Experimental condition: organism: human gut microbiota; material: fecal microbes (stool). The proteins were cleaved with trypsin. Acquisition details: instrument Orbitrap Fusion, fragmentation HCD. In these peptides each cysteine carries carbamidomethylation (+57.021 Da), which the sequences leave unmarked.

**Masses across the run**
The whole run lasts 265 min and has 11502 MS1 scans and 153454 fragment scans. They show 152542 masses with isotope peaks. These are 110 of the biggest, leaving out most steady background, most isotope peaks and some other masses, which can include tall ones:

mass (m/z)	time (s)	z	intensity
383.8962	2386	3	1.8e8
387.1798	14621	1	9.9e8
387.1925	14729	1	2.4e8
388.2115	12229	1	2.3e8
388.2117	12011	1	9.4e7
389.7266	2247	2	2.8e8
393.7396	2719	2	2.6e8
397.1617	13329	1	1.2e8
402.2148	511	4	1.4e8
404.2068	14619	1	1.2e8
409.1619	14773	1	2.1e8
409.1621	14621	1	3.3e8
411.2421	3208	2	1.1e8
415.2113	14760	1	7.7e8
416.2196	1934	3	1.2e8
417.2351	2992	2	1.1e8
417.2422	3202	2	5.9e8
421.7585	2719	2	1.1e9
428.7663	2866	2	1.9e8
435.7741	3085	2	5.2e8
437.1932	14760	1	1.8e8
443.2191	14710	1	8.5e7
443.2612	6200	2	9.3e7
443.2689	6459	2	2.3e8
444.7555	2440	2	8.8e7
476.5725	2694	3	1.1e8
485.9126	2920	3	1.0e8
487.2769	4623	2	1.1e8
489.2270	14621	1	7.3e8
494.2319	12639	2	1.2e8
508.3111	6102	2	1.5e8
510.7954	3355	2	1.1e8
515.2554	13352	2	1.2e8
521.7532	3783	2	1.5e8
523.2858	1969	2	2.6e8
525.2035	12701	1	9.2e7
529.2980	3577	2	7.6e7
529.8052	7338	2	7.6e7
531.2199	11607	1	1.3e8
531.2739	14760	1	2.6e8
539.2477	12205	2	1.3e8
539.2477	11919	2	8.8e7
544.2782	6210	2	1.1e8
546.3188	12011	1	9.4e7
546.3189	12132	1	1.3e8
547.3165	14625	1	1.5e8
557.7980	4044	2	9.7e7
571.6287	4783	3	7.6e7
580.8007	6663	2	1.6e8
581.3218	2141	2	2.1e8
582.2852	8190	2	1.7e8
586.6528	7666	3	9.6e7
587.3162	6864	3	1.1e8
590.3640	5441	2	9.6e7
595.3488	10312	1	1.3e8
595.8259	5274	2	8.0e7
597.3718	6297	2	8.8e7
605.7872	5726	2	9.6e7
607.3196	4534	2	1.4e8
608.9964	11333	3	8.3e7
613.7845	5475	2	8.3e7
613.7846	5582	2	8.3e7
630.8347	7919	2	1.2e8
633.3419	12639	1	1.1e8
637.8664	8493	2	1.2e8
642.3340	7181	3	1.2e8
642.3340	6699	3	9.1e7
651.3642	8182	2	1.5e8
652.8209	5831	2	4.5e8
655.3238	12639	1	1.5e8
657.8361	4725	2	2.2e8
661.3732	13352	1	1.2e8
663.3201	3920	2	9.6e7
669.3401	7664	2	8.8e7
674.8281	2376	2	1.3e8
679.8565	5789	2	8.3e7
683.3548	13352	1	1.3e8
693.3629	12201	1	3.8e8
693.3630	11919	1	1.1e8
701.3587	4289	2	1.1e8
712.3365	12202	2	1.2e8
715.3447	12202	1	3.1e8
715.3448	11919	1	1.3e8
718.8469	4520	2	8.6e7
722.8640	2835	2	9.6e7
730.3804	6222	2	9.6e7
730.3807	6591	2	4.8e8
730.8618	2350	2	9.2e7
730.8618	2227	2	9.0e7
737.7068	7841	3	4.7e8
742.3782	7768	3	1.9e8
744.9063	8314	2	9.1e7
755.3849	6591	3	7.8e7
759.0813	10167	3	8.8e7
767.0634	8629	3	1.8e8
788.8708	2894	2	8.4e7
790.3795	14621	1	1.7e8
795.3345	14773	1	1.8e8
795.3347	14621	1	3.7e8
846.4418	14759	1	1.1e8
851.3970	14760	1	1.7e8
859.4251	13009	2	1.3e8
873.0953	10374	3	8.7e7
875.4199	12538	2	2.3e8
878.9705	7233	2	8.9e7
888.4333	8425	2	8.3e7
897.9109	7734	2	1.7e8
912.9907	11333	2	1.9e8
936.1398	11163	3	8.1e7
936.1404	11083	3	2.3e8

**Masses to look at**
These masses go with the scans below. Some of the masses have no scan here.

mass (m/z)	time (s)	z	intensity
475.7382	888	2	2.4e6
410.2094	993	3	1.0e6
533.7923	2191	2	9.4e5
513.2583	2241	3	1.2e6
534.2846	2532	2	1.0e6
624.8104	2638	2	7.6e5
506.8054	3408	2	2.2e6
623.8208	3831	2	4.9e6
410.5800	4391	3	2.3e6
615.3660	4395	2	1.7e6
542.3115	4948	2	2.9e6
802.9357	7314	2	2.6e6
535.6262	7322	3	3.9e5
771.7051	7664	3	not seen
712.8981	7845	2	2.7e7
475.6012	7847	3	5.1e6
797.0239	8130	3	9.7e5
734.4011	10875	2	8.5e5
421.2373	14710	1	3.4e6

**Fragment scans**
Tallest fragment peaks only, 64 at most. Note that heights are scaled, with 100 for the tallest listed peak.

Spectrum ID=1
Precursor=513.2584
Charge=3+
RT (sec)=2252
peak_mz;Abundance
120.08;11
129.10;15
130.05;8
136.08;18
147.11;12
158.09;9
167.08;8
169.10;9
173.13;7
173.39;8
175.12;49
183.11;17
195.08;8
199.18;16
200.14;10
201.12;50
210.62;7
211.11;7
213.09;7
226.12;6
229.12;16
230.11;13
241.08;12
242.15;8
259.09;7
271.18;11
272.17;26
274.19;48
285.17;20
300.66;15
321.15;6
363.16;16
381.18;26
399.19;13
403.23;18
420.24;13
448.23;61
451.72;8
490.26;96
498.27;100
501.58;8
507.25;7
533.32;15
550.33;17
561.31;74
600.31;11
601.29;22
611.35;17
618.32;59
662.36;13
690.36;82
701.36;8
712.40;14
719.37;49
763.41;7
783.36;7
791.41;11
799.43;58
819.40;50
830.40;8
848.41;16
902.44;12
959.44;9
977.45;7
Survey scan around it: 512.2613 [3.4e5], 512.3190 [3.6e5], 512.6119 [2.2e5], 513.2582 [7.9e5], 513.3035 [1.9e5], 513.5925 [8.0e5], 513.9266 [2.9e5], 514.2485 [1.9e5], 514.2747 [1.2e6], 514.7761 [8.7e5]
Marked peaks: immonium Y at 136.08, y1-NH3 at 158.09, y1 at 175.12, internal-EV-CO at 201.12, internal-EV-H2O at 211.11, internal-EV at 229.12, internal-TQ at 230.11, internal-EE-H2O at 241.08, internal-EE at 259.09, y2 at 274.19, b2 at 285.17, y5-H2O++ at 300.66, y3 at 403.23, a3 at 420.24, b3 at 448.23, b7-H2O++ at 451.72, y4 at 490.26, precursor-H2O+++ at 507.25, a4 at 533.32, b4 at 561.31, y5-H2O at 600.31, y5-NH3 at 601.29, y5 at 618.32, a5 at 662.36, b5 at 690.36, y6-H2O at 701.36, y6 at 719.37, a6 at 791.41, b6 at 819.40, y7-H2O at 830.40, y7 at 848.41, b7-H2O at 902.44, y8-H2O at 959.44, y8 at 977.45
Possible identities:
  RQYLEETQSEVR (prob. 99%)

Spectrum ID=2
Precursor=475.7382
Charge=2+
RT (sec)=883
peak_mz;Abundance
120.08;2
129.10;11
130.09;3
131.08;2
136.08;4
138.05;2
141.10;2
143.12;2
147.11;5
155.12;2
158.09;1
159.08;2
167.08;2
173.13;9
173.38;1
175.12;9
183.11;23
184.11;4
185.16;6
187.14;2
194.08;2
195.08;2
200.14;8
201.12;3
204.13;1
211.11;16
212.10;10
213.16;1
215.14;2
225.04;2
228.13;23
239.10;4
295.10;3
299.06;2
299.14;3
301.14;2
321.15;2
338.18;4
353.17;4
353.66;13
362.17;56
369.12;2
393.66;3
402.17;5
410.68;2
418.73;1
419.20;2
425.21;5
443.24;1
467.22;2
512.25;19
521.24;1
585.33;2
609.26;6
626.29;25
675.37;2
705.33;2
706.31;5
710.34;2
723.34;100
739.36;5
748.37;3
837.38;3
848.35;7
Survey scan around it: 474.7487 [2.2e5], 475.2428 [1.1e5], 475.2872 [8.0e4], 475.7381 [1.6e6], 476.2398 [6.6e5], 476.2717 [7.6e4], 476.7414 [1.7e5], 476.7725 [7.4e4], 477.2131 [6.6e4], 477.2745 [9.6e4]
Marked peaks: immonium Y at 136.08, y1-NH3 at 158.09, y1 at 175.12, internal-NP-CO at 184.11, a2 at 200.14, b2-NH3 at 211.11, internal-NP at 212.10, b2 at 228.13, internal-PNS at 299.14, y2-NH3 at 321.15, y2 at 338.18, y6-H2O++ at 353.17, y6-NH3++ at 353.66, y6++ at 362.17, y7-NH3++ at 410.68, y7++ at 419.20, y3 at 425.21, precursor-NH3++ at 467.22, y4 at 512.25, y5-NH3 at 609.26, y5 at 626.29, y6-H2O at 705.33, y6-NH3 at 706.31, y6 at 723.34, y7 at 837.38
Possible identities:
  LNPNSSYR (prob. 99%)

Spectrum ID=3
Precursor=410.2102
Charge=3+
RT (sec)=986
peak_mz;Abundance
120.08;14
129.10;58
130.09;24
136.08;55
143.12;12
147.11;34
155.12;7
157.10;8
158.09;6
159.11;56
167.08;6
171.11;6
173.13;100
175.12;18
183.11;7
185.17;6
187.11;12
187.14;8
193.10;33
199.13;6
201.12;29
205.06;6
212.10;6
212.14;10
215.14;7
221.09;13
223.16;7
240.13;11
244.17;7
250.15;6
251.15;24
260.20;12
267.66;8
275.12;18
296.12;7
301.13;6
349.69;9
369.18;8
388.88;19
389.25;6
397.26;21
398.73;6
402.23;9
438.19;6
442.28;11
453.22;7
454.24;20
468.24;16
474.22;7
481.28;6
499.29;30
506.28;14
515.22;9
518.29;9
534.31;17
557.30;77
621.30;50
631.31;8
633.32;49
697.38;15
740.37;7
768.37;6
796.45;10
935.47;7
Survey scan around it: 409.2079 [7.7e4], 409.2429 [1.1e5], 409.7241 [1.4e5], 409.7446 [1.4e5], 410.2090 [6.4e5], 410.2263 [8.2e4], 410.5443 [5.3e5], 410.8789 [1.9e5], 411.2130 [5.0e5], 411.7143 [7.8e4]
Marked peaks: y1-H2O at 129.10, y1-NH3 at 130.09, immonium Y at 136.08, y1 at 147.11, y3++ at 199.13, b2 at 205.06, b3-CH4SO at 240.13, y2 at 260.20, y4++ at 267.66, b4-CH4SO at 369.18, precursor-CH4SO+++ at 388.88, y3 at 397.26, y6++ at 398.73, internal-YHH at 438.19, y7-H2O++ at 454.24, b5-CH4SO at 468.24, y4 at 534.31, b6-CH4SO at 631.31, y5 at 697.38, b7-CH4SO at 768.37, y6 at 796.45
Possible identities:
  M[Oxidation]GVEVYHHLK (prob. 99%)

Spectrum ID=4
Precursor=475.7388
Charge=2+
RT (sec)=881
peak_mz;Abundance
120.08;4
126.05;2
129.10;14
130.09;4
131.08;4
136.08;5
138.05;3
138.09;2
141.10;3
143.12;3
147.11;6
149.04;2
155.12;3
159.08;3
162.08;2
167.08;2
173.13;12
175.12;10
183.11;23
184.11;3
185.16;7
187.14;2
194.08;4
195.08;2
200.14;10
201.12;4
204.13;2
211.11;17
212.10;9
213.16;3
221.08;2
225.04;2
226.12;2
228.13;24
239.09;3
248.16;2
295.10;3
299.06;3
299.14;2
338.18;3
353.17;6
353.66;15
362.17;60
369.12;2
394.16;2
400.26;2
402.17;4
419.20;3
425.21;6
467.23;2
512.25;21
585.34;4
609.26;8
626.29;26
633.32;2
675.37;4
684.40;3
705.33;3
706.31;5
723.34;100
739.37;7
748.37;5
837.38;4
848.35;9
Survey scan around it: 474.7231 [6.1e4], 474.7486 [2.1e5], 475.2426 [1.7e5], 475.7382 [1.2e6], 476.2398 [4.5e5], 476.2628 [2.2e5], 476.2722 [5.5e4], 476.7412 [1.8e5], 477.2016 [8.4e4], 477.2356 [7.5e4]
The same precursor as scan 2 and at about the same time. Recurring here: scan 2's y2, y3, y4, y5, y6, y6++, y7 and y7++.
Marked peaks: immonium Y at 136.08, y1 at 175.12, internal-NP-CO at 184.11, a2 at 200.14, b2-NH3 at 211.11, internal-NP at 212.10, b2 at 228.13, internal-PNS at 299.14, y2 at 338.18, y6-H2O++ at 353.17, y6-NH3++ at 353.66, y6++ at 362.17, y7++ at 419.20, y3 at 425.21, precursor-NH3++ at 467.23, y4 at 512.25, y5-NH3 at 609.26, y5 at 626.29, y6-H2O at 705.33, y6-NH3 at 706.31, y6 at 723.34, y7 at 837.38
Possible identities:
  LNPNSSYR (prob. 99%)

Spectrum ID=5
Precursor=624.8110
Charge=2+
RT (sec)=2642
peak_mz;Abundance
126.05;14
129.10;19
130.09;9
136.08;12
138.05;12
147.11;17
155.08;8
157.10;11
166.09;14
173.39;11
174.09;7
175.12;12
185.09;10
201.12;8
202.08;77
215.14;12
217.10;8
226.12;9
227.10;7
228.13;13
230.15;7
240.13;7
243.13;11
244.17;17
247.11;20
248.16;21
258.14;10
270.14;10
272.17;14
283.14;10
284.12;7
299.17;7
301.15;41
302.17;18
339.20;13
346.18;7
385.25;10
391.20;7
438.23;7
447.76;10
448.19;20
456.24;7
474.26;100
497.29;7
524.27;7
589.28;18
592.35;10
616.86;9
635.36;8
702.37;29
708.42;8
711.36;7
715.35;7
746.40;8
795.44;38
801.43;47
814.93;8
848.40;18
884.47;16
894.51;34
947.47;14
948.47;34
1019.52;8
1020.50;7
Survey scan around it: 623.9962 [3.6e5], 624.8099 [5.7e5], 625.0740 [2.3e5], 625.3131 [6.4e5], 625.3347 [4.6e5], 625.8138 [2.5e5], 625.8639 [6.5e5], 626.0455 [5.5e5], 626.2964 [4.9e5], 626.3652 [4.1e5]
Marked peaks: y1-H2O at 129.10, y1-NH3 at 130.09, y1 at 147.11, a2 at 174.09, b2 at 202.08, internal-PE at 227.10, y2-H2O at 230.15, internal-VM[Oxidation] at 247.11, y2 at 248.16, b3-H2O at 283.14, b3-NH3 at 284.12, b3 at 301.15, internal-VM[Oxidation]V at 346.18, b4 at 448.19, y4-H2O at 456.24, y4 at 474.26, y9++ at 524.27, y5 at 589.28, y6 at 702.37, b7-CH4SO at 711.36, y7 at 801.43, y8-CH4SO at 884.47, y8 at 948.47
Possible identities:
  SNVM[Oxidation]VIDPETK (prob. 99%)

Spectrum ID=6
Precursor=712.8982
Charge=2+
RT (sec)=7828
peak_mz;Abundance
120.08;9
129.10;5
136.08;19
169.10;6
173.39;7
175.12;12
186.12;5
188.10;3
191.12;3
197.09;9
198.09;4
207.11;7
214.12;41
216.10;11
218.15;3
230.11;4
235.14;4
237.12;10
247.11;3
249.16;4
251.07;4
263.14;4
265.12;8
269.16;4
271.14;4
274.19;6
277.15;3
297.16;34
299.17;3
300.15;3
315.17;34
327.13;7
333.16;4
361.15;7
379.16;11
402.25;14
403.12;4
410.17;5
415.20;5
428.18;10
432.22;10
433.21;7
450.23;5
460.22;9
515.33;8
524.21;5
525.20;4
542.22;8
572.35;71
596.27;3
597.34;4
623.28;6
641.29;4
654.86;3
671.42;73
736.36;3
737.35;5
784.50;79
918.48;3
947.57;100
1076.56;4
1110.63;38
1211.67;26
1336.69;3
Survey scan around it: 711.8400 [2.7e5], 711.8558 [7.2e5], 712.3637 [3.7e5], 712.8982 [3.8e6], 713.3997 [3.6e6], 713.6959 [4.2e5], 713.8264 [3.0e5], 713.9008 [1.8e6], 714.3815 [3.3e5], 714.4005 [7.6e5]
Marked peaks: immonium Y at 136.08, y1 at 175.12, a2 at 186.12, internal-NT-CO at 188.10, b2-NH3 at 197.09, internal-NT-H2O at 198.09, b2 at 214.12, internal-NT at 216.10, internal-TY-CO at 237.12, internal-TY-H2O at 247.11, internal-YI-CO at 249.16, internal-TY at 265.12, y2 at 274.19, internal-YI at 277.15, b3-H2O at 297.16, internal-GLQ at 299.17, b3 at 315.17, internal-YY at 327.13, internal-NTY-H2O at 361.15, internal-NTY at 379.16, y3 at 402.25, internal-TYY-H2O at 410.17, internal-TYY at 428.18, b4-H2O at 460.22, y4 at 515.33, internal-NTYY at 542.22, y5 at 572.35, y10-H2O++ at 597.34, b5-H2O at 623.28, b5 at 641.29, y6 at 671.42, b6-H2O at 736.36, b6-NH3 at 737.35, y7 at 784.50, y8 at 947.57, y9 at 1110.63, y10 at 1211.67
Possible identities:
  VNTYYIVGLQVR (prob. 99%)

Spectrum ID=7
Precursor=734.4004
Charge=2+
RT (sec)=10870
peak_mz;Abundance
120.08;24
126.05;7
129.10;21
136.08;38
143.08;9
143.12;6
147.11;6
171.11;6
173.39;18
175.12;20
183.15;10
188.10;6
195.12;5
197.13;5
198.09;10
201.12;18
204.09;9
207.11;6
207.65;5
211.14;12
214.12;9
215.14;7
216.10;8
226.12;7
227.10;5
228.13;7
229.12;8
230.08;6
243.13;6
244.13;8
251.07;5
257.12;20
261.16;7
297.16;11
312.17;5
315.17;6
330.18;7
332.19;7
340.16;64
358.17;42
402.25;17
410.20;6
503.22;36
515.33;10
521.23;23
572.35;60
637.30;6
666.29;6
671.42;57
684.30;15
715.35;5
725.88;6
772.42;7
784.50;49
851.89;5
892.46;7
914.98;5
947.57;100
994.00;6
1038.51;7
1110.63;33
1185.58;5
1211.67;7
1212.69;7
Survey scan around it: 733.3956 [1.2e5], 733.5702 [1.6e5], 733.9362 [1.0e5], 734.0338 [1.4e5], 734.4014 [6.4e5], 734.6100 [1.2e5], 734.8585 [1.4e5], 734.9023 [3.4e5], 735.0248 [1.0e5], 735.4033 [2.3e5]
Against scan 6, the neutral mass is about 43.00 Da heavier. Recurring here: scan 6's y3, y4, y5, y6, y7, y8, y9 and y10. Shifted by that mass: that scan's b2 to 257.12, b3 to 358.17, b5 to 684.30.
Marked peaks: immonium Y at 136.08, b1 at 143.08, internal-GL-CO at 143.12, internal-GL at 171.11, y1 at 175.12, internal-NT-CO at 188.10, internal-NT-H2O at 198.09, internal-NT at 216.10, internal-QV at 228.13, b2 at 257.12, a3 at 330.18, b3-H2O at 340.16, b3 at 358.17, y3 at 402.25, b4-H2O at 503.22, y4 at 515.33, b4 at 521.23, y5 at 572.35, b5-H2O at 666.29, y6 at 671.42, b5 at 684.30, y7 at 784.50, y8 at 947.57, y9 at 1110.63, y10 at 1211.67, y10 isotope at 1212.69
Possible identities:
  [Carbamyl]-VNTYYIVGLQVR (prob. 90%)

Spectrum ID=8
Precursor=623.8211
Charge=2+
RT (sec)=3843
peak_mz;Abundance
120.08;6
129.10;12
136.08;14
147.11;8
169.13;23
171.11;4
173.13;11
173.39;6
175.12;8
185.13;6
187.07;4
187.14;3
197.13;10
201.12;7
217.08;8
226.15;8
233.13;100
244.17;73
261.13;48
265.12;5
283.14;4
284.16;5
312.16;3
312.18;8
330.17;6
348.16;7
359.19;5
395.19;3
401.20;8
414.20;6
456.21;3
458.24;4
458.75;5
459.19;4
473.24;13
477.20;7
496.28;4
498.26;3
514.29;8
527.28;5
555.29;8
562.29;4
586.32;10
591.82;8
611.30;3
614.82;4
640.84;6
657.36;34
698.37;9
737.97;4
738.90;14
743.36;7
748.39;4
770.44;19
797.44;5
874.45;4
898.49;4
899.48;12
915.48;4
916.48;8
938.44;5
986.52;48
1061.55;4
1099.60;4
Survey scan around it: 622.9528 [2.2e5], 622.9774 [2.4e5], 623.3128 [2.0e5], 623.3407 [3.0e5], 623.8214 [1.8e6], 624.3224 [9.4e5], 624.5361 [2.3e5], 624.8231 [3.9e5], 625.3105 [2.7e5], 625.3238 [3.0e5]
Marked peaks: y1-H2O at 129.10, y1 at 147.11, internal-LS-CO at 173.13, internal-IA at 185.13, b2-CH4SO at 197.13, internal-LS at 201.12, internal-SE at 217.08, y2-H2O at 226.15, a2 at 233.13, y2 at 244.17, b2 at 261.13, b3-CH4SO at 284.16, internal-LSE-H2O at 312.16, internal-LSE at 330.17, b3 at 348.16, y3 at 359.19, internal-SEIA at 401.20, internal-AIND at 414.20, y4-NH3 at 456.21, b4-H2O at 459.19, y4 at 473.24, b4 at 477.20, y5 at 586.32, precursor-CH4SO++ at 591.82, precursor-H2O++ at 614.82, y6 at 657.36, y7 at 770.44, y8 at 899.48, y9 at 986.52, y10 at 1099.60
Possible identities:
  M[Oxidation]LSEIAINDPK (prob. 99%)

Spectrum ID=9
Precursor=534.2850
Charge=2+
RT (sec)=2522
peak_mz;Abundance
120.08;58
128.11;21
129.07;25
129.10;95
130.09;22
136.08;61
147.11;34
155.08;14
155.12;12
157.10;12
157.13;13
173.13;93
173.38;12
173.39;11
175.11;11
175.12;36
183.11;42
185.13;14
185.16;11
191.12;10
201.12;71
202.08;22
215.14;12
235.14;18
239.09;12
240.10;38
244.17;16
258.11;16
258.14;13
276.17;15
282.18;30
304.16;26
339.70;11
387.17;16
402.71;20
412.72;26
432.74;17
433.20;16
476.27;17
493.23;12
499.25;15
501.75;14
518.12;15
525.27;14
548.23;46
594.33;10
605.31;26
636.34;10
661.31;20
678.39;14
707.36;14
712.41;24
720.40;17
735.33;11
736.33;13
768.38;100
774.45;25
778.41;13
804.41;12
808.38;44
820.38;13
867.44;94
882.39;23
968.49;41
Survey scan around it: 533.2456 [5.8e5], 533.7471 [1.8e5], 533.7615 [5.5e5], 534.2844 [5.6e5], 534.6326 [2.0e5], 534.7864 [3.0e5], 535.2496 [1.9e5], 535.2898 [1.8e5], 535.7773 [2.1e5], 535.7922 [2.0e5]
Marked peaks: y1-H2O at 129.10, y1-NH3 at 130.09, immonium Y at 136.08, y1 at 147.11, a2 at 173.13, b2-H2O at 183.11, b2 at 201.12, y2-H2O at 258.14, b3-H2O at 282.18, y4 at 476.27, internal-TVYE at 493.23, precursor-H2O++ at 525.27, y5 at 605.31, y6 at 768.38, y7 at 867.44, y8 at 968.49
Possible identities:
  VTVYETVQ[Deamidated]K (prob. 95%)

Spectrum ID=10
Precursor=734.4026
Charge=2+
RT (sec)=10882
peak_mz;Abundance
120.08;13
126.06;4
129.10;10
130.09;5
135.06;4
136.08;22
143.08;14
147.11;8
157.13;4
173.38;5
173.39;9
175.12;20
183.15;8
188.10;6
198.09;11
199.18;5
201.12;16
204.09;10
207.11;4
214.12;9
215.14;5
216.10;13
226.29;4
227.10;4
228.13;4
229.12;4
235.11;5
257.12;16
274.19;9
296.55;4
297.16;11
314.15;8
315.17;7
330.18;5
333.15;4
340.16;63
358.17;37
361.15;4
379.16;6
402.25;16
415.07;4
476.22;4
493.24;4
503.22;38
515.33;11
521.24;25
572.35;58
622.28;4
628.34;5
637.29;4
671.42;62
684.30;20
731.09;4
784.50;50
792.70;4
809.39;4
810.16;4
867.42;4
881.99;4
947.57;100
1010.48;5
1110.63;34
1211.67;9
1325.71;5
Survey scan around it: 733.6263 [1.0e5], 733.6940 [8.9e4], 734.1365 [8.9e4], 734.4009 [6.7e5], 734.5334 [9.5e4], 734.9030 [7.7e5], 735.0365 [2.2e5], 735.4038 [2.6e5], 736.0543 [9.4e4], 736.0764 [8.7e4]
The same precursor as scan 7 and at about the same time. Shared peaks include that scan's y3, y4, y5, y6, y7, y8, y9 and y10.
Marked peaks: immonium Y at 136.08, b1 at 143.08, y1 at 175.12, internal-NT-CO at 188.10, internal-NT-H2O at 198.09, internal-NT at 216.10, internal-QV at 228.13, b2 at 257.12, y2 at 274.19, a3 at 330.18, b3-H2O at 340.16, b3 at 358.17, internal-NTY-H2O at 361.15, internal-NTY at 379.16, y3 at 402.25, a4 at 493.24, b4-H2O at 503.22, y4 at 515.33, b4 at 521.24, y5 at 572.35, y6 at 671.42, b5 at 684.30, y7 at 784.50, y8 at 947.57, y9 at 1110.63, y10 at 1211.67, y11 at 1325.71
Possible identities:
  [Carbamyl]-VNTYYIVGLQVR (prob. 90%)

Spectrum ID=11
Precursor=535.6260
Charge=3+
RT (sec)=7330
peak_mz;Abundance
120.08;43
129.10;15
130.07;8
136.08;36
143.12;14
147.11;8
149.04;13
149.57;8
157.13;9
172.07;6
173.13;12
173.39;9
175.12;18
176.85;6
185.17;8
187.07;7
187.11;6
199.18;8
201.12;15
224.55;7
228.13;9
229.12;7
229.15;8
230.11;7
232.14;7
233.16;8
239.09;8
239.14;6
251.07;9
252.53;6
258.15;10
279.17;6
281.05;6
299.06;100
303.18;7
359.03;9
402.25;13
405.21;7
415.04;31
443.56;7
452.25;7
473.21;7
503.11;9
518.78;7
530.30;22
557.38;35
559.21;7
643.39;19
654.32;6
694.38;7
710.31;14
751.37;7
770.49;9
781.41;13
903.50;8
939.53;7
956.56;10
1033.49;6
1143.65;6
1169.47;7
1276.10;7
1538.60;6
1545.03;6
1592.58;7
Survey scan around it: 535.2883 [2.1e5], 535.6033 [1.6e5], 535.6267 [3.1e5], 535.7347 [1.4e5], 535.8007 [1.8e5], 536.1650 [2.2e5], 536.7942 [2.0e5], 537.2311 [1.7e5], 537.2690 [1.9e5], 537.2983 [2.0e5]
Marked peaks: immonium Y at 136.08, a2 at 173.13, y1 at 175.12, b2 at 201.12, y2 at 303.18, y3 at 402.25, internal-YIQ at 405.21, y7++ at 452.25, y4 at 530.30, y5 at 643.39, b8-H2O at 781.41, y7 at 903.50
Possible identities:
  VTISVSDPYIQVQR (prob. 99%)

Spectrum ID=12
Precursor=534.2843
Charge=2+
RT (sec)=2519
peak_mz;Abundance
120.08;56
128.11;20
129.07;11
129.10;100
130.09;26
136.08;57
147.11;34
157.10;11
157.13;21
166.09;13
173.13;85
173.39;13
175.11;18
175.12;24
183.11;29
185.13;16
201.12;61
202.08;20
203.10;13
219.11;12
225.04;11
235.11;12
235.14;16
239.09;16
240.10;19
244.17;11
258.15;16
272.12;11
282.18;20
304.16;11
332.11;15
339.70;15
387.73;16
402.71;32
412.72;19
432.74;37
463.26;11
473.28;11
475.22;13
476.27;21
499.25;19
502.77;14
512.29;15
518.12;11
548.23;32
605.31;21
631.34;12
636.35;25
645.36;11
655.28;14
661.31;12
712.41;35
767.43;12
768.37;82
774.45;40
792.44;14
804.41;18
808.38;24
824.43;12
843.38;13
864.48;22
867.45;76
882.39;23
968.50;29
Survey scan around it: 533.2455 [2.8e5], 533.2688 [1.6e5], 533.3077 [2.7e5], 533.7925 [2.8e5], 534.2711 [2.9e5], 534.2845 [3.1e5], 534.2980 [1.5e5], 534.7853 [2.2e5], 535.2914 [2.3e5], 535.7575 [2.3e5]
The same precursor as scan 9 and at about the same time. Recurring here: scan 9's b2, y1, y4, y5, y6, y7 and y8.
Marked peaks: y1-H2O at 129.10, y1-NH3 at 130.09, immonium Y at 136.08, y1 at 147.11, a2 at 173.13, b2-H2O at 183.11, b2 at 201.12, y2-H2O at 258.15, b3-H2O at 282.18, y4 at 476.27, y5 at 605.31, y6 at 768.37, y7 at 867.45, y8 at 968.50
Possible identities:
  VTVYETVQ[Deamidated]K (prob. 95%)

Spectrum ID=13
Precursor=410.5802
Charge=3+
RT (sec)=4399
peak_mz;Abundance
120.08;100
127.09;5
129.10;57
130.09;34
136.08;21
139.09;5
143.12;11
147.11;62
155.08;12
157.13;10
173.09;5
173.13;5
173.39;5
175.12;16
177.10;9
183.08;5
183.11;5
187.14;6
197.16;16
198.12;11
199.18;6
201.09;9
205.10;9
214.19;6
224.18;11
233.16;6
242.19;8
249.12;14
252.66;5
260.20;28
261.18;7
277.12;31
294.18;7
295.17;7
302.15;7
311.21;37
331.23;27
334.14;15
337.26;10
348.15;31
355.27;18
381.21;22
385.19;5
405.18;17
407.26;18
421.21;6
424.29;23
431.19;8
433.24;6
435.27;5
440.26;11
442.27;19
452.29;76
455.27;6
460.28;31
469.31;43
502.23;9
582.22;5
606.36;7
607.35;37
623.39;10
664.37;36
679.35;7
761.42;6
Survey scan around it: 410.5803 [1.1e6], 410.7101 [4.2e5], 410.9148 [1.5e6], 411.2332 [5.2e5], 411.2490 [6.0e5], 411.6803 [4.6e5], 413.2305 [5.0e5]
Marked peaks: immonium F at 120.08, internal-PG-CO at 127.09, y1-H2O at 129.10, y1-NH3 at 130.09, y1 at 147.11, internal-PG at 155.08, internal-EA-CO at 173.09, internal-GF-CO at 177.10, internal-EA-H2O at 183.08, internal-EA at 201.09, internal-GF at 205.10, a2 at 214.19, b2-H2O at 224.18, b2 at 242.19, internal-FE-CO at 249.12, y2 at 260.20, internal-FE at 277.12, y5-H2O++ at 295.17, internal-PGF at 302.15, y3 at 331.23, internal-GFE at 334.14, b3-H2O at 337.26, internal-FEA at 348.15, b3 at 355.27, y7++ at 381.21, internal-GFEA at 405.18, internal-PGFE at 431.19, y4-H2O at 442.27, b4-NH3 at 452.29, y4 at 460.28, b4 at 469.31, internal-PGFEA at 502.23, b6-NH3 at 606.36, y5 at 607.35, b6 at 623.39, y6 at 664.37, y7 at 761.42
Possible identities:
  KLLNPGFEAIK (prob. 99%)

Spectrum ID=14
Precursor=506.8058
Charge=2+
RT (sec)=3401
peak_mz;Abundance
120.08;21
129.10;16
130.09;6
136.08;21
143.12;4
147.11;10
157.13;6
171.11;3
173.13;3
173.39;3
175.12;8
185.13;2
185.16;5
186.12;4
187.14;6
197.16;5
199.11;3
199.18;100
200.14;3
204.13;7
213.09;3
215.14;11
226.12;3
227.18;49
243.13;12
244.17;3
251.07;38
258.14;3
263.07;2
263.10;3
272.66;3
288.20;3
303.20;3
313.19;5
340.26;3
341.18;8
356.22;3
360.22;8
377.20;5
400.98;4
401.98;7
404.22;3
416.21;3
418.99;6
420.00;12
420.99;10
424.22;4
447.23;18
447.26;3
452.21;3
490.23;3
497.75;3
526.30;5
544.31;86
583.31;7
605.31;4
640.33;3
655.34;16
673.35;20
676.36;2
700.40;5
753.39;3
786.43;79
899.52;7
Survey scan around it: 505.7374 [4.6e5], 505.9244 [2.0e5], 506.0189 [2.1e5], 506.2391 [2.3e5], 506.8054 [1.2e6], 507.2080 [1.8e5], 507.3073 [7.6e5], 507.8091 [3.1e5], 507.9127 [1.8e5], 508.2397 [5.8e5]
Marked peaks: y1-H2O at 129.10, y1-NH3 at 130.09, y1 at 147.11, y2-H2O at 186.12, a2 at 199.18, y2 at 204.13, internal-IE-CO at 215.14, b2 at 227.18, internal-IE at 243.13, y6++ at 272.66, y3 at 303.20, b3 at 340.26, internal-PSGV at 341.18, internal-IIE at 356.22, y4 at 360.22, y5 at 447.26, y6-H2O at 526.30, y6 at 544.31, y7-H2O at 655.34, y7 at 673.35, y8 at 786.43, y9 at 899.52
Possible identities:
  IIIEPSGVGK (prob. 99%)

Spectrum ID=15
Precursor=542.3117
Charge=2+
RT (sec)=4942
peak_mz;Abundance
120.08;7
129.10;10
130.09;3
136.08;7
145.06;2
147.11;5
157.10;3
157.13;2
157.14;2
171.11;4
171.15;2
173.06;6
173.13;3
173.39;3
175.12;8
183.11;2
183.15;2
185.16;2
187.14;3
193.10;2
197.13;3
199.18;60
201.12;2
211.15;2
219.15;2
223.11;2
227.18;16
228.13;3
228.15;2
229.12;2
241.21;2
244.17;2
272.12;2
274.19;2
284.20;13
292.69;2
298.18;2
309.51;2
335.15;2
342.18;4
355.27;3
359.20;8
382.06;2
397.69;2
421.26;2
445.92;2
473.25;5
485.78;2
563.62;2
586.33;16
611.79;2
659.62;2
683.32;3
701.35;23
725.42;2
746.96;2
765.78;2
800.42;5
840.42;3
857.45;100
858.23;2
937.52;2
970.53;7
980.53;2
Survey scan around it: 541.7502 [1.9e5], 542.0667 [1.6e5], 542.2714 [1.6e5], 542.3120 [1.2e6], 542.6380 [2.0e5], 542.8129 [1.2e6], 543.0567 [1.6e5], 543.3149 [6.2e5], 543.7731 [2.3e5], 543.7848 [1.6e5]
Marked peaks: internal-GV-CO at 129.10, internal-GV at 157.10, internal-IG at 171.11, y1 at 175.12, a2 at 199.18, internal-DL-CO at 201.12, b2 at 227.18, internal-LN at 228.13, internal-DL at 229.12, internal-GVD at 272.12, b3 at 284.20, y3-NH3 at 342.18, y3 at 359.20, y4 at 473.25, y5 at 586.33, y6 at 701.35, b7 at 725.42, y7 at 800.42, y8-NH3 at 840.42, y8 at 857.45, y9 at 970.53
Possible identities:
  IIGVDLNPSR (prob. 99%)

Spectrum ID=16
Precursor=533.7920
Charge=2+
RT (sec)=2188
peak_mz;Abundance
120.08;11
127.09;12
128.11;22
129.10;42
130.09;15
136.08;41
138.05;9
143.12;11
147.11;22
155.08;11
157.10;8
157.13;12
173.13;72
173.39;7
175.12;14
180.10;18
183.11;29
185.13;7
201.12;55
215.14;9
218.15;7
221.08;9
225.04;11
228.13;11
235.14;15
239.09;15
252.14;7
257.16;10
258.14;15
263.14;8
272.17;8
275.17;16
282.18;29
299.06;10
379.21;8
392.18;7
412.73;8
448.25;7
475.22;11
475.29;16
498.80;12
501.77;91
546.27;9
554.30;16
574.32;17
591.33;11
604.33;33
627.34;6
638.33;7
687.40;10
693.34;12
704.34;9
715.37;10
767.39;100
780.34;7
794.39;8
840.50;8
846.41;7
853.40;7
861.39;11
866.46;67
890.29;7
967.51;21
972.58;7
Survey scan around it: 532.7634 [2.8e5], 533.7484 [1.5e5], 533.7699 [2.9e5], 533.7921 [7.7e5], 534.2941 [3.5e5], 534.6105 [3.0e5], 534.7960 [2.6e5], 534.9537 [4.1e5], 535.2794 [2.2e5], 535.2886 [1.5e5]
Relative to scan 12, this peptide measures about 0.98 Da lighter. The peaks in common include that scan's b2 and y1. Shifted by that mass: that scan's y4 to 475.29, y5 to 604.33, y6 to 767.39, y7 to 866.46, y8 to 967.51.
Marked peaks: y1-H2O at 129.10, y1-NH3 at 130.09, immonium Y at 136.08, y1 at 147.11, a2 at 173.13, b2-H2O at 183.11, b2 at 201.12, internal-VQ at 228.13, internal-VY-CO at 235.14, y2-H2O at 257.16, y2-NH3 at 258.14, internal-VY at 263.14, y2 at 275.17, b3-H2O at 282.18, internal-VYE at 392.18, y4 at 475.29, y5 at 604.33, y6 at 767.39, y7 at 866.46, y8 at 967.51
Possible identities:
  VTVYETVQK (prob. 99%)

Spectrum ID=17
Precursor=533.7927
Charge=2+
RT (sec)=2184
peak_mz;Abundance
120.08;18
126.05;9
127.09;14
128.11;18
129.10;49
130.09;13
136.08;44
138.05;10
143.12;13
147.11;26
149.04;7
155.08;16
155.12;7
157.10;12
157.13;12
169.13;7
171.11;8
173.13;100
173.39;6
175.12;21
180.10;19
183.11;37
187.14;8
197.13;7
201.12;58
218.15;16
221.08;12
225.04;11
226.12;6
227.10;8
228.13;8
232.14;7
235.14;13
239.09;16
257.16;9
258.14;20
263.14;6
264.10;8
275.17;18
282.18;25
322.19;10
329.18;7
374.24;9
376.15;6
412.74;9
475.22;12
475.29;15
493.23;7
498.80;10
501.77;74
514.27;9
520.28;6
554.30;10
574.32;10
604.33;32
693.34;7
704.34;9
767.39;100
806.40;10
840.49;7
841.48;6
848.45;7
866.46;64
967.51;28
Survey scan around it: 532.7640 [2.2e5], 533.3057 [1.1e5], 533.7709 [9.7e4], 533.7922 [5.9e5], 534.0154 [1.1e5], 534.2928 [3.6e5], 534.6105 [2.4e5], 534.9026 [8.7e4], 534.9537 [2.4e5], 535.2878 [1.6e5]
Same precursor as scan 16 and at about the same time. Shared peaks include that scan's b2, y1, y2, y4, y5, y6, y7 and y8.
Marked peaks: y1-H2O at 129.10, y1-NH3 at 130.09, immonium Y at 136.08, y1 at 147.11, a2 at 173.13, b2-H2O at 183.11, b2 at 201.12, internal-VQ at 228.13, internal-VY-CO at 235.14, y2-H2O at 257.16, y2-NH3 at 258.14, internal-VY at 263.14, y2 at 275.17, b3-H2O at 282.18, internal-TVQ at 329.18, y3 at 374.24, y4 at 475.29, internal-TVYE at 493.23, y5 at 604.33, b6 at 693.34, y6 at 767.39, y7-H2O at 848.45, y7 at 866.46, y8 at 967.51
Possible identities:
  VTVYETVQK (prob. 99%)

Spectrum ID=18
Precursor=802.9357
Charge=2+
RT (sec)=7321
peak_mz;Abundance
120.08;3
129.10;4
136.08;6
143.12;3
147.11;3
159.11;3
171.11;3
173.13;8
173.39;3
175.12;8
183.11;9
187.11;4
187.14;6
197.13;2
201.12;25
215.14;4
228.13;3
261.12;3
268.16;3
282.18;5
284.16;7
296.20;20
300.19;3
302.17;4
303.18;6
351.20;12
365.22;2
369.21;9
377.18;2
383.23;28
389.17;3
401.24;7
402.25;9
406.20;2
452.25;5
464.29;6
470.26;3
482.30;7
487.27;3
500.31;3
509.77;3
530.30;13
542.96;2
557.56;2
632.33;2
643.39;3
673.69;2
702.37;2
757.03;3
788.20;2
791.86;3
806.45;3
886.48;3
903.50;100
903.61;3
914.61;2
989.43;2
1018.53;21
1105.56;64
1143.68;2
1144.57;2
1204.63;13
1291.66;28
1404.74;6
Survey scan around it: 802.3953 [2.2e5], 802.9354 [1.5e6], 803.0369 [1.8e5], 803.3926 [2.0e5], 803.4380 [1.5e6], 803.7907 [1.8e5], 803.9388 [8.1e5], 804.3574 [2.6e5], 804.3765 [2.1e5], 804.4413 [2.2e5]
The same neutral mass as scan 11, in a different charge state and at about the same time. The peaks in common include scan 11's b2, y1, y2, y3, y4, y5, y7 and y7++.
Marked peaks: immonium Y at 136.08, internal-SV-CO at 159.11, a2 at 173.13, y1 at 175.12, b2-H2O at 183.11, internal-SV at 187.11, internal-TI-CO at 187.14, internal-TI-H2O at 197.13, b2 at 201.12, internal-TI at 215.14, internal-QV at 228.13, internal-PY at 261.12, internal-ISV-H2O at 282.18, internal-TIS-H2O at 284.16, b3-H2O at 296.20, internal-ISV at 300.19, internal-TIS at 302.17, y2 at 303.18, b4-H2O at 383.23, internal-SVSD at 389.17, b4 at 401.24, y3 at 402.25, y7++ at 452.25, b5-H2O at 482.30, b5 at 500.31, y8++ at 509.77, y4 at 530.30, y5 at 643.39, b7 at 702.37, y6 at 806.45, y7-NH3 at 886.48, y7 at 903.50, y8 at 1018.53, y9 at 1105.56, y10 at 1204.63, y11 at 1291.66, y12 at 1404.74
Possible identities:
  VTISVSDPYIQVQR (prob. 99%)

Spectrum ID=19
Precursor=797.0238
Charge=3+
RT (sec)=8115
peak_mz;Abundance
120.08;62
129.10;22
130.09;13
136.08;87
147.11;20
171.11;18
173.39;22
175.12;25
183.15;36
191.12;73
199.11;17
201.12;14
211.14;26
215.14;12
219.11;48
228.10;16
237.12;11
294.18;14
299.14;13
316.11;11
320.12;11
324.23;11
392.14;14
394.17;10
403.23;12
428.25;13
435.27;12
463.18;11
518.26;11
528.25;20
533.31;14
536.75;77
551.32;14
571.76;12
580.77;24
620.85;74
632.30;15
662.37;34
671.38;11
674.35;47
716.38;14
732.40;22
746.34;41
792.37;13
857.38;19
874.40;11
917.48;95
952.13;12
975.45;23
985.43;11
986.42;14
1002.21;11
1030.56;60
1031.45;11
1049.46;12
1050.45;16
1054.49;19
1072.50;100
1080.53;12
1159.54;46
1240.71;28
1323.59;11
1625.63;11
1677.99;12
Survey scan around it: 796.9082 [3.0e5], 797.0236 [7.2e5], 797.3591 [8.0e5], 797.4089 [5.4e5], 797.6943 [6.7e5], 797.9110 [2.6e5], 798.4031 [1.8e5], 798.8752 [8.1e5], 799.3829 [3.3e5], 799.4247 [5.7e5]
Marked peaks: immonium F at 120.08, y1-H2O at 129.10, y1-NH3 at 130.09, immonium Y at 136.08, y1 at 147.11, internal-PT-CO at 171.11, a2 at 191.12, internal-PT at 199.11, internal-LT at 215.14, b2 at 219.11, internal-EDA at 316.11, internal-GFD at 320.12, internal-FED at 392.14, y3 at 403.23, b4 at 463.18, y4 at 518.26, y9-NH3++ at 528.25, y9++ at 536.75, y10-NH3++ at 571.76, y5 at 632.30, y6 at 746.34, y7-NH3 at 857.38, y7 at 874.40, y8 at 975.45, b10-H2O at 1049.46, y9-H2O at 1054.49, y9 at 1072.50, y10 at 1159.54
Possible identities:
  AFEDAGFDLTYSPTQNNDQQK (prob. 99%)

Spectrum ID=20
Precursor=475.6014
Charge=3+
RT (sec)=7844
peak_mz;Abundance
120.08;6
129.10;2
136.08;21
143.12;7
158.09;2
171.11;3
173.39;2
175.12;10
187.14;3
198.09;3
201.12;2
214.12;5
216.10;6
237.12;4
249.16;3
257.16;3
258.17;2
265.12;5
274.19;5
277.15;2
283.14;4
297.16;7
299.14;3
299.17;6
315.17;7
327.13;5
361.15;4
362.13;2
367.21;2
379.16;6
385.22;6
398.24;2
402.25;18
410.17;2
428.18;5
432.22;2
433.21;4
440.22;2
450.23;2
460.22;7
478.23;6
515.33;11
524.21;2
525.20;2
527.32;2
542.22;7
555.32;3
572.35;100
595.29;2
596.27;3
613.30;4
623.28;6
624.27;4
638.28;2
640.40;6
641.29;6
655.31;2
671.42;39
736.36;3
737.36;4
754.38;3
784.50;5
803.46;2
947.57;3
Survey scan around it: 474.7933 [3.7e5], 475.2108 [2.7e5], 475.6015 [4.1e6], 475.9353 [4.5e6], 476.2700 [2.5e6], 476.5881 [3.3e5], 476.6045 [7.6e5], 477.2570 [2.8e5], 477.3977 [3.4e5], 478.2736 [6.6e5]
The same neutral mass as scan 6, at another charge and at about the same time. The peaks in common include that scan's y1, y2, y3, y4, y5, y6, y7 and y8.
Marked peaks: immonium Y at 136.08, internal-GL-CO at 143.12, y1-NH3 at 158.09, internal-GL at 171.11, y1 at 175.12, internal-NT-H2O at 198.09, b2 at 214.12, internal-NT at 216.10, internal-TY-CO at 237.12, internal-YI-CO at 249.16, y2-NH3 at 257.16, y4++ at 258.17, internal-TY at 265.12, y2 at 274.19, internal-YI at 277.15, b3-H2O at 297.16, internal-YY-CO at 299.14, internal-GLQ at 299.17, b3 at 315.17, internal-YY at 327.13, internal-NTY-H2O at 361.15, internal-NTY at 379.16, y3-NH3 at 385.22, internal-VGLQ at 398.24, y3 at 402.25, internal-TYY-H2O at 410.17, internal-TYY at 428.18, internal-YYI at 440.22, a4 at 450.23, b4-H2O at 460.22, b4 at 478.23, y4 at 515.33, internal-NTYY at 542.22, y5-NH3 at 555.32, y5 at 572.35, a5 at 613.30, b5-H2O at 623.28, b5-NH3 at 624.27, b5 at 641.29, y6 at 671.42, b6-H2O at 736.36, b6 at 754.38, y7 at 784.50, y8 at 947.57
Possible identities:
  VNTYYIVGLQVR (prob. 99%)

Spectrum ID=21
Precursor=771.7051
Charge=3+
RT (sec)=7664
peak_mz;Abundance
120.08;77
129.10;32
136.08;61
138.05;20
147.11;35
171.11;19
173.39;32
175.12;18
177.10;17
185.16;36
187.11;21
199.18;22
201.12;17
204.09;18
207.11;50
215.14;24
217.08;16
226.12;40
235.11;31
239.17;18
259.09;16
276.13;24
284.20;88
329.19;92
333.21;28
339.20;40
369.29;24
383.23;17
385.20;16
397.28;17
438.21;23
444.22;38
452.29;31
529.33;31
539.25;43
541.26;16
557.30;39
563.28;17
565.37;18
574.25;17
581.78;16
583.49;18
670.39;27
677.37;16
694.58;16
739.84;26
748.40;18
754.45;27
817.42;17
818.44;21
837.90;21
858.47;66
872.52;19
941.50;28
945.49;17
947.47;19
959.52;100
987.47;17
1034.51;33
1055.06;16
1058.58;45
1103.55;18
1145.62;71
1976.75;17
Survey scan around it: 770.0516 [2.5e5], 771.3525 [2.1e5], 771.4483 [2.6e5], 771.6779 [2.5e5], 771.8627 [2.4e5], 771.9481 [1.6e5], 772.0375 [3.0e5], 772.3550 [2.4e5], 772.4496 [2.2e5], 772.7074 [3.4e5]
Marked peaks: immonium F at 120.08, immonium Y at 136.08, y1 at 175.12, b3 at 276.13, y3 at 329.19, b8++ at 438.21, y4 at 444.22, y5 at 557.30, y6 at 670.39, b14-H2O++ at 739.84, y7 at 817.42, y8 at 945.49, y10 at 1103.55
Possible identities:
  AGFM[Oxidation]TTIHAYTGTQM[Oxidation]LLDGPR (prob. 99%)

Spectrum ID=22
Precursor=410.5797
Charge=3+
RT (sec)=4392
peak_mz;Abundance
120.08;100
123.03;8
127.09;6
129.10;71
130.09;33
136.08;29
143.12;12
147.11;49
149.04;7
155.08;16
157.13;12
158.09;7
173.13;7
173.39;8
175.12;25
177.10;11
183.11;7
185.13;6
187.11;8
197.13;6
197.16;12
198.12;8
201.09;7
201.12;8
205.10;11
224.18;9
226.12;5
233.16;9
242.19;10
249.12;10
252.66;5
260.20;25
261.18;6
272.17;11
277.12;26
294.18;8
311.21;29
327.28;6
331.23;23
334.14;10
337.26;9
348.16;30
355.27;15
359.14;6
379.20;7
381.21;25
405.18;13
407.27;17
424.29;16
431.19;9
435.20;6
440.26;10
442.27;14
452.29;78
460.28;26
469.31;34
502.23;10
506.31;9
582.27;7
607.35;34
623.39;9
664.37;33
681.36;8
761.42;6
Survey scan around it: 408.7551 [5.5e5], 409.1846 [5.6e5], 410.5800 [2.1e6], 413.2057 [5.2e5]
Same precursor as scan 13 and at about the same time. The peaks in common include that scan's y1, y2, y3, y4, y5, y6, y7 and y7++.
Marked peaks: immonium F at 120.08, internal-PG-CO at 127.09, y1-H2O at 129.10, y1-NH3 at 130.09, y1 at 147.11, internal-PG at 155.08, internal-AI-CO at 157.13, internal-GF-CO at 177.10, internal-AI at 185.13, internal-EA at 201.09, internal-GF at 205.10, b2-H2O at 224.18, b2 at 242.19, internal-FE-CO at 249.12, y2 at 260.20, internal-FE at 277.12, a3 at 327.28, y3 at 331.23, internal-GFE at 334.14, b3-H2O at 337.26, internal-FEA at 348.16, b3 at 355.27, y7++ at 381.21, internal-GFEA at 405.18, internal-PGFE at 431.19, y4-H2O at 442.27, b4-NH3 at 452.29, y4 at 460.28, b4 at 469.31, internal-PGFEA at 502.23, y5 at 607.35, b6 at 623.39, y6 at 664.37, y7 at 761.42
Possible identities:
  KLLNPGFEAIK (prob. 99%)

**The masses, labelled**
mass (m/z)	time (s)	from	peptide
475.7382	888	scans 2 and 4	LNPNSSYR
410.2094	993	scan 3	M[Oxidation]GVEVYHHLK
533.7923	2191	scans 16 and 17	VTVYETVQK
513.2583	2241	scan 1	RQYLEETQSEVR
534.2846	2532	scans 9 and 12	VTVYETVQ[Deamidated]K
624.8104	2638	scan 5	SNVM[Oxidation]VIDPETK
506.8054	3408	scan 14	IIIEPSGVGK
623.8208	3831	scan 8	M[Oxidation]LSEIAINDPK
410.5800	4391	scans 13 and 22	KLLNPGFEAIK
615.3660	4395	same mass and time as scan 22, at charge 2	KLLNPGFEAIK
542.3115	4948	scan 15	IIGVDLNPSR
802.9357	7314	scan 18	VTISVSDPYIQVQR
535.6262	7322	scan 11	VTISVSDPYIQVQR
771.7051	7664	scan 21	AGFM[Oxidation]TTIHAYTGTQM[Oxidation]LLDGPR
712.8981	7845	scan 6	VNTYYIVGLQVR
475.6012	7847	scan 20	VNTYYIVGLQVR
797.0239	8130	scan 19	AFEDAGFDLTYSPTQNNDQQK
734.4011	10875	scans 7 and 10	[Carbamyl]-VNTYYIVGLQVR
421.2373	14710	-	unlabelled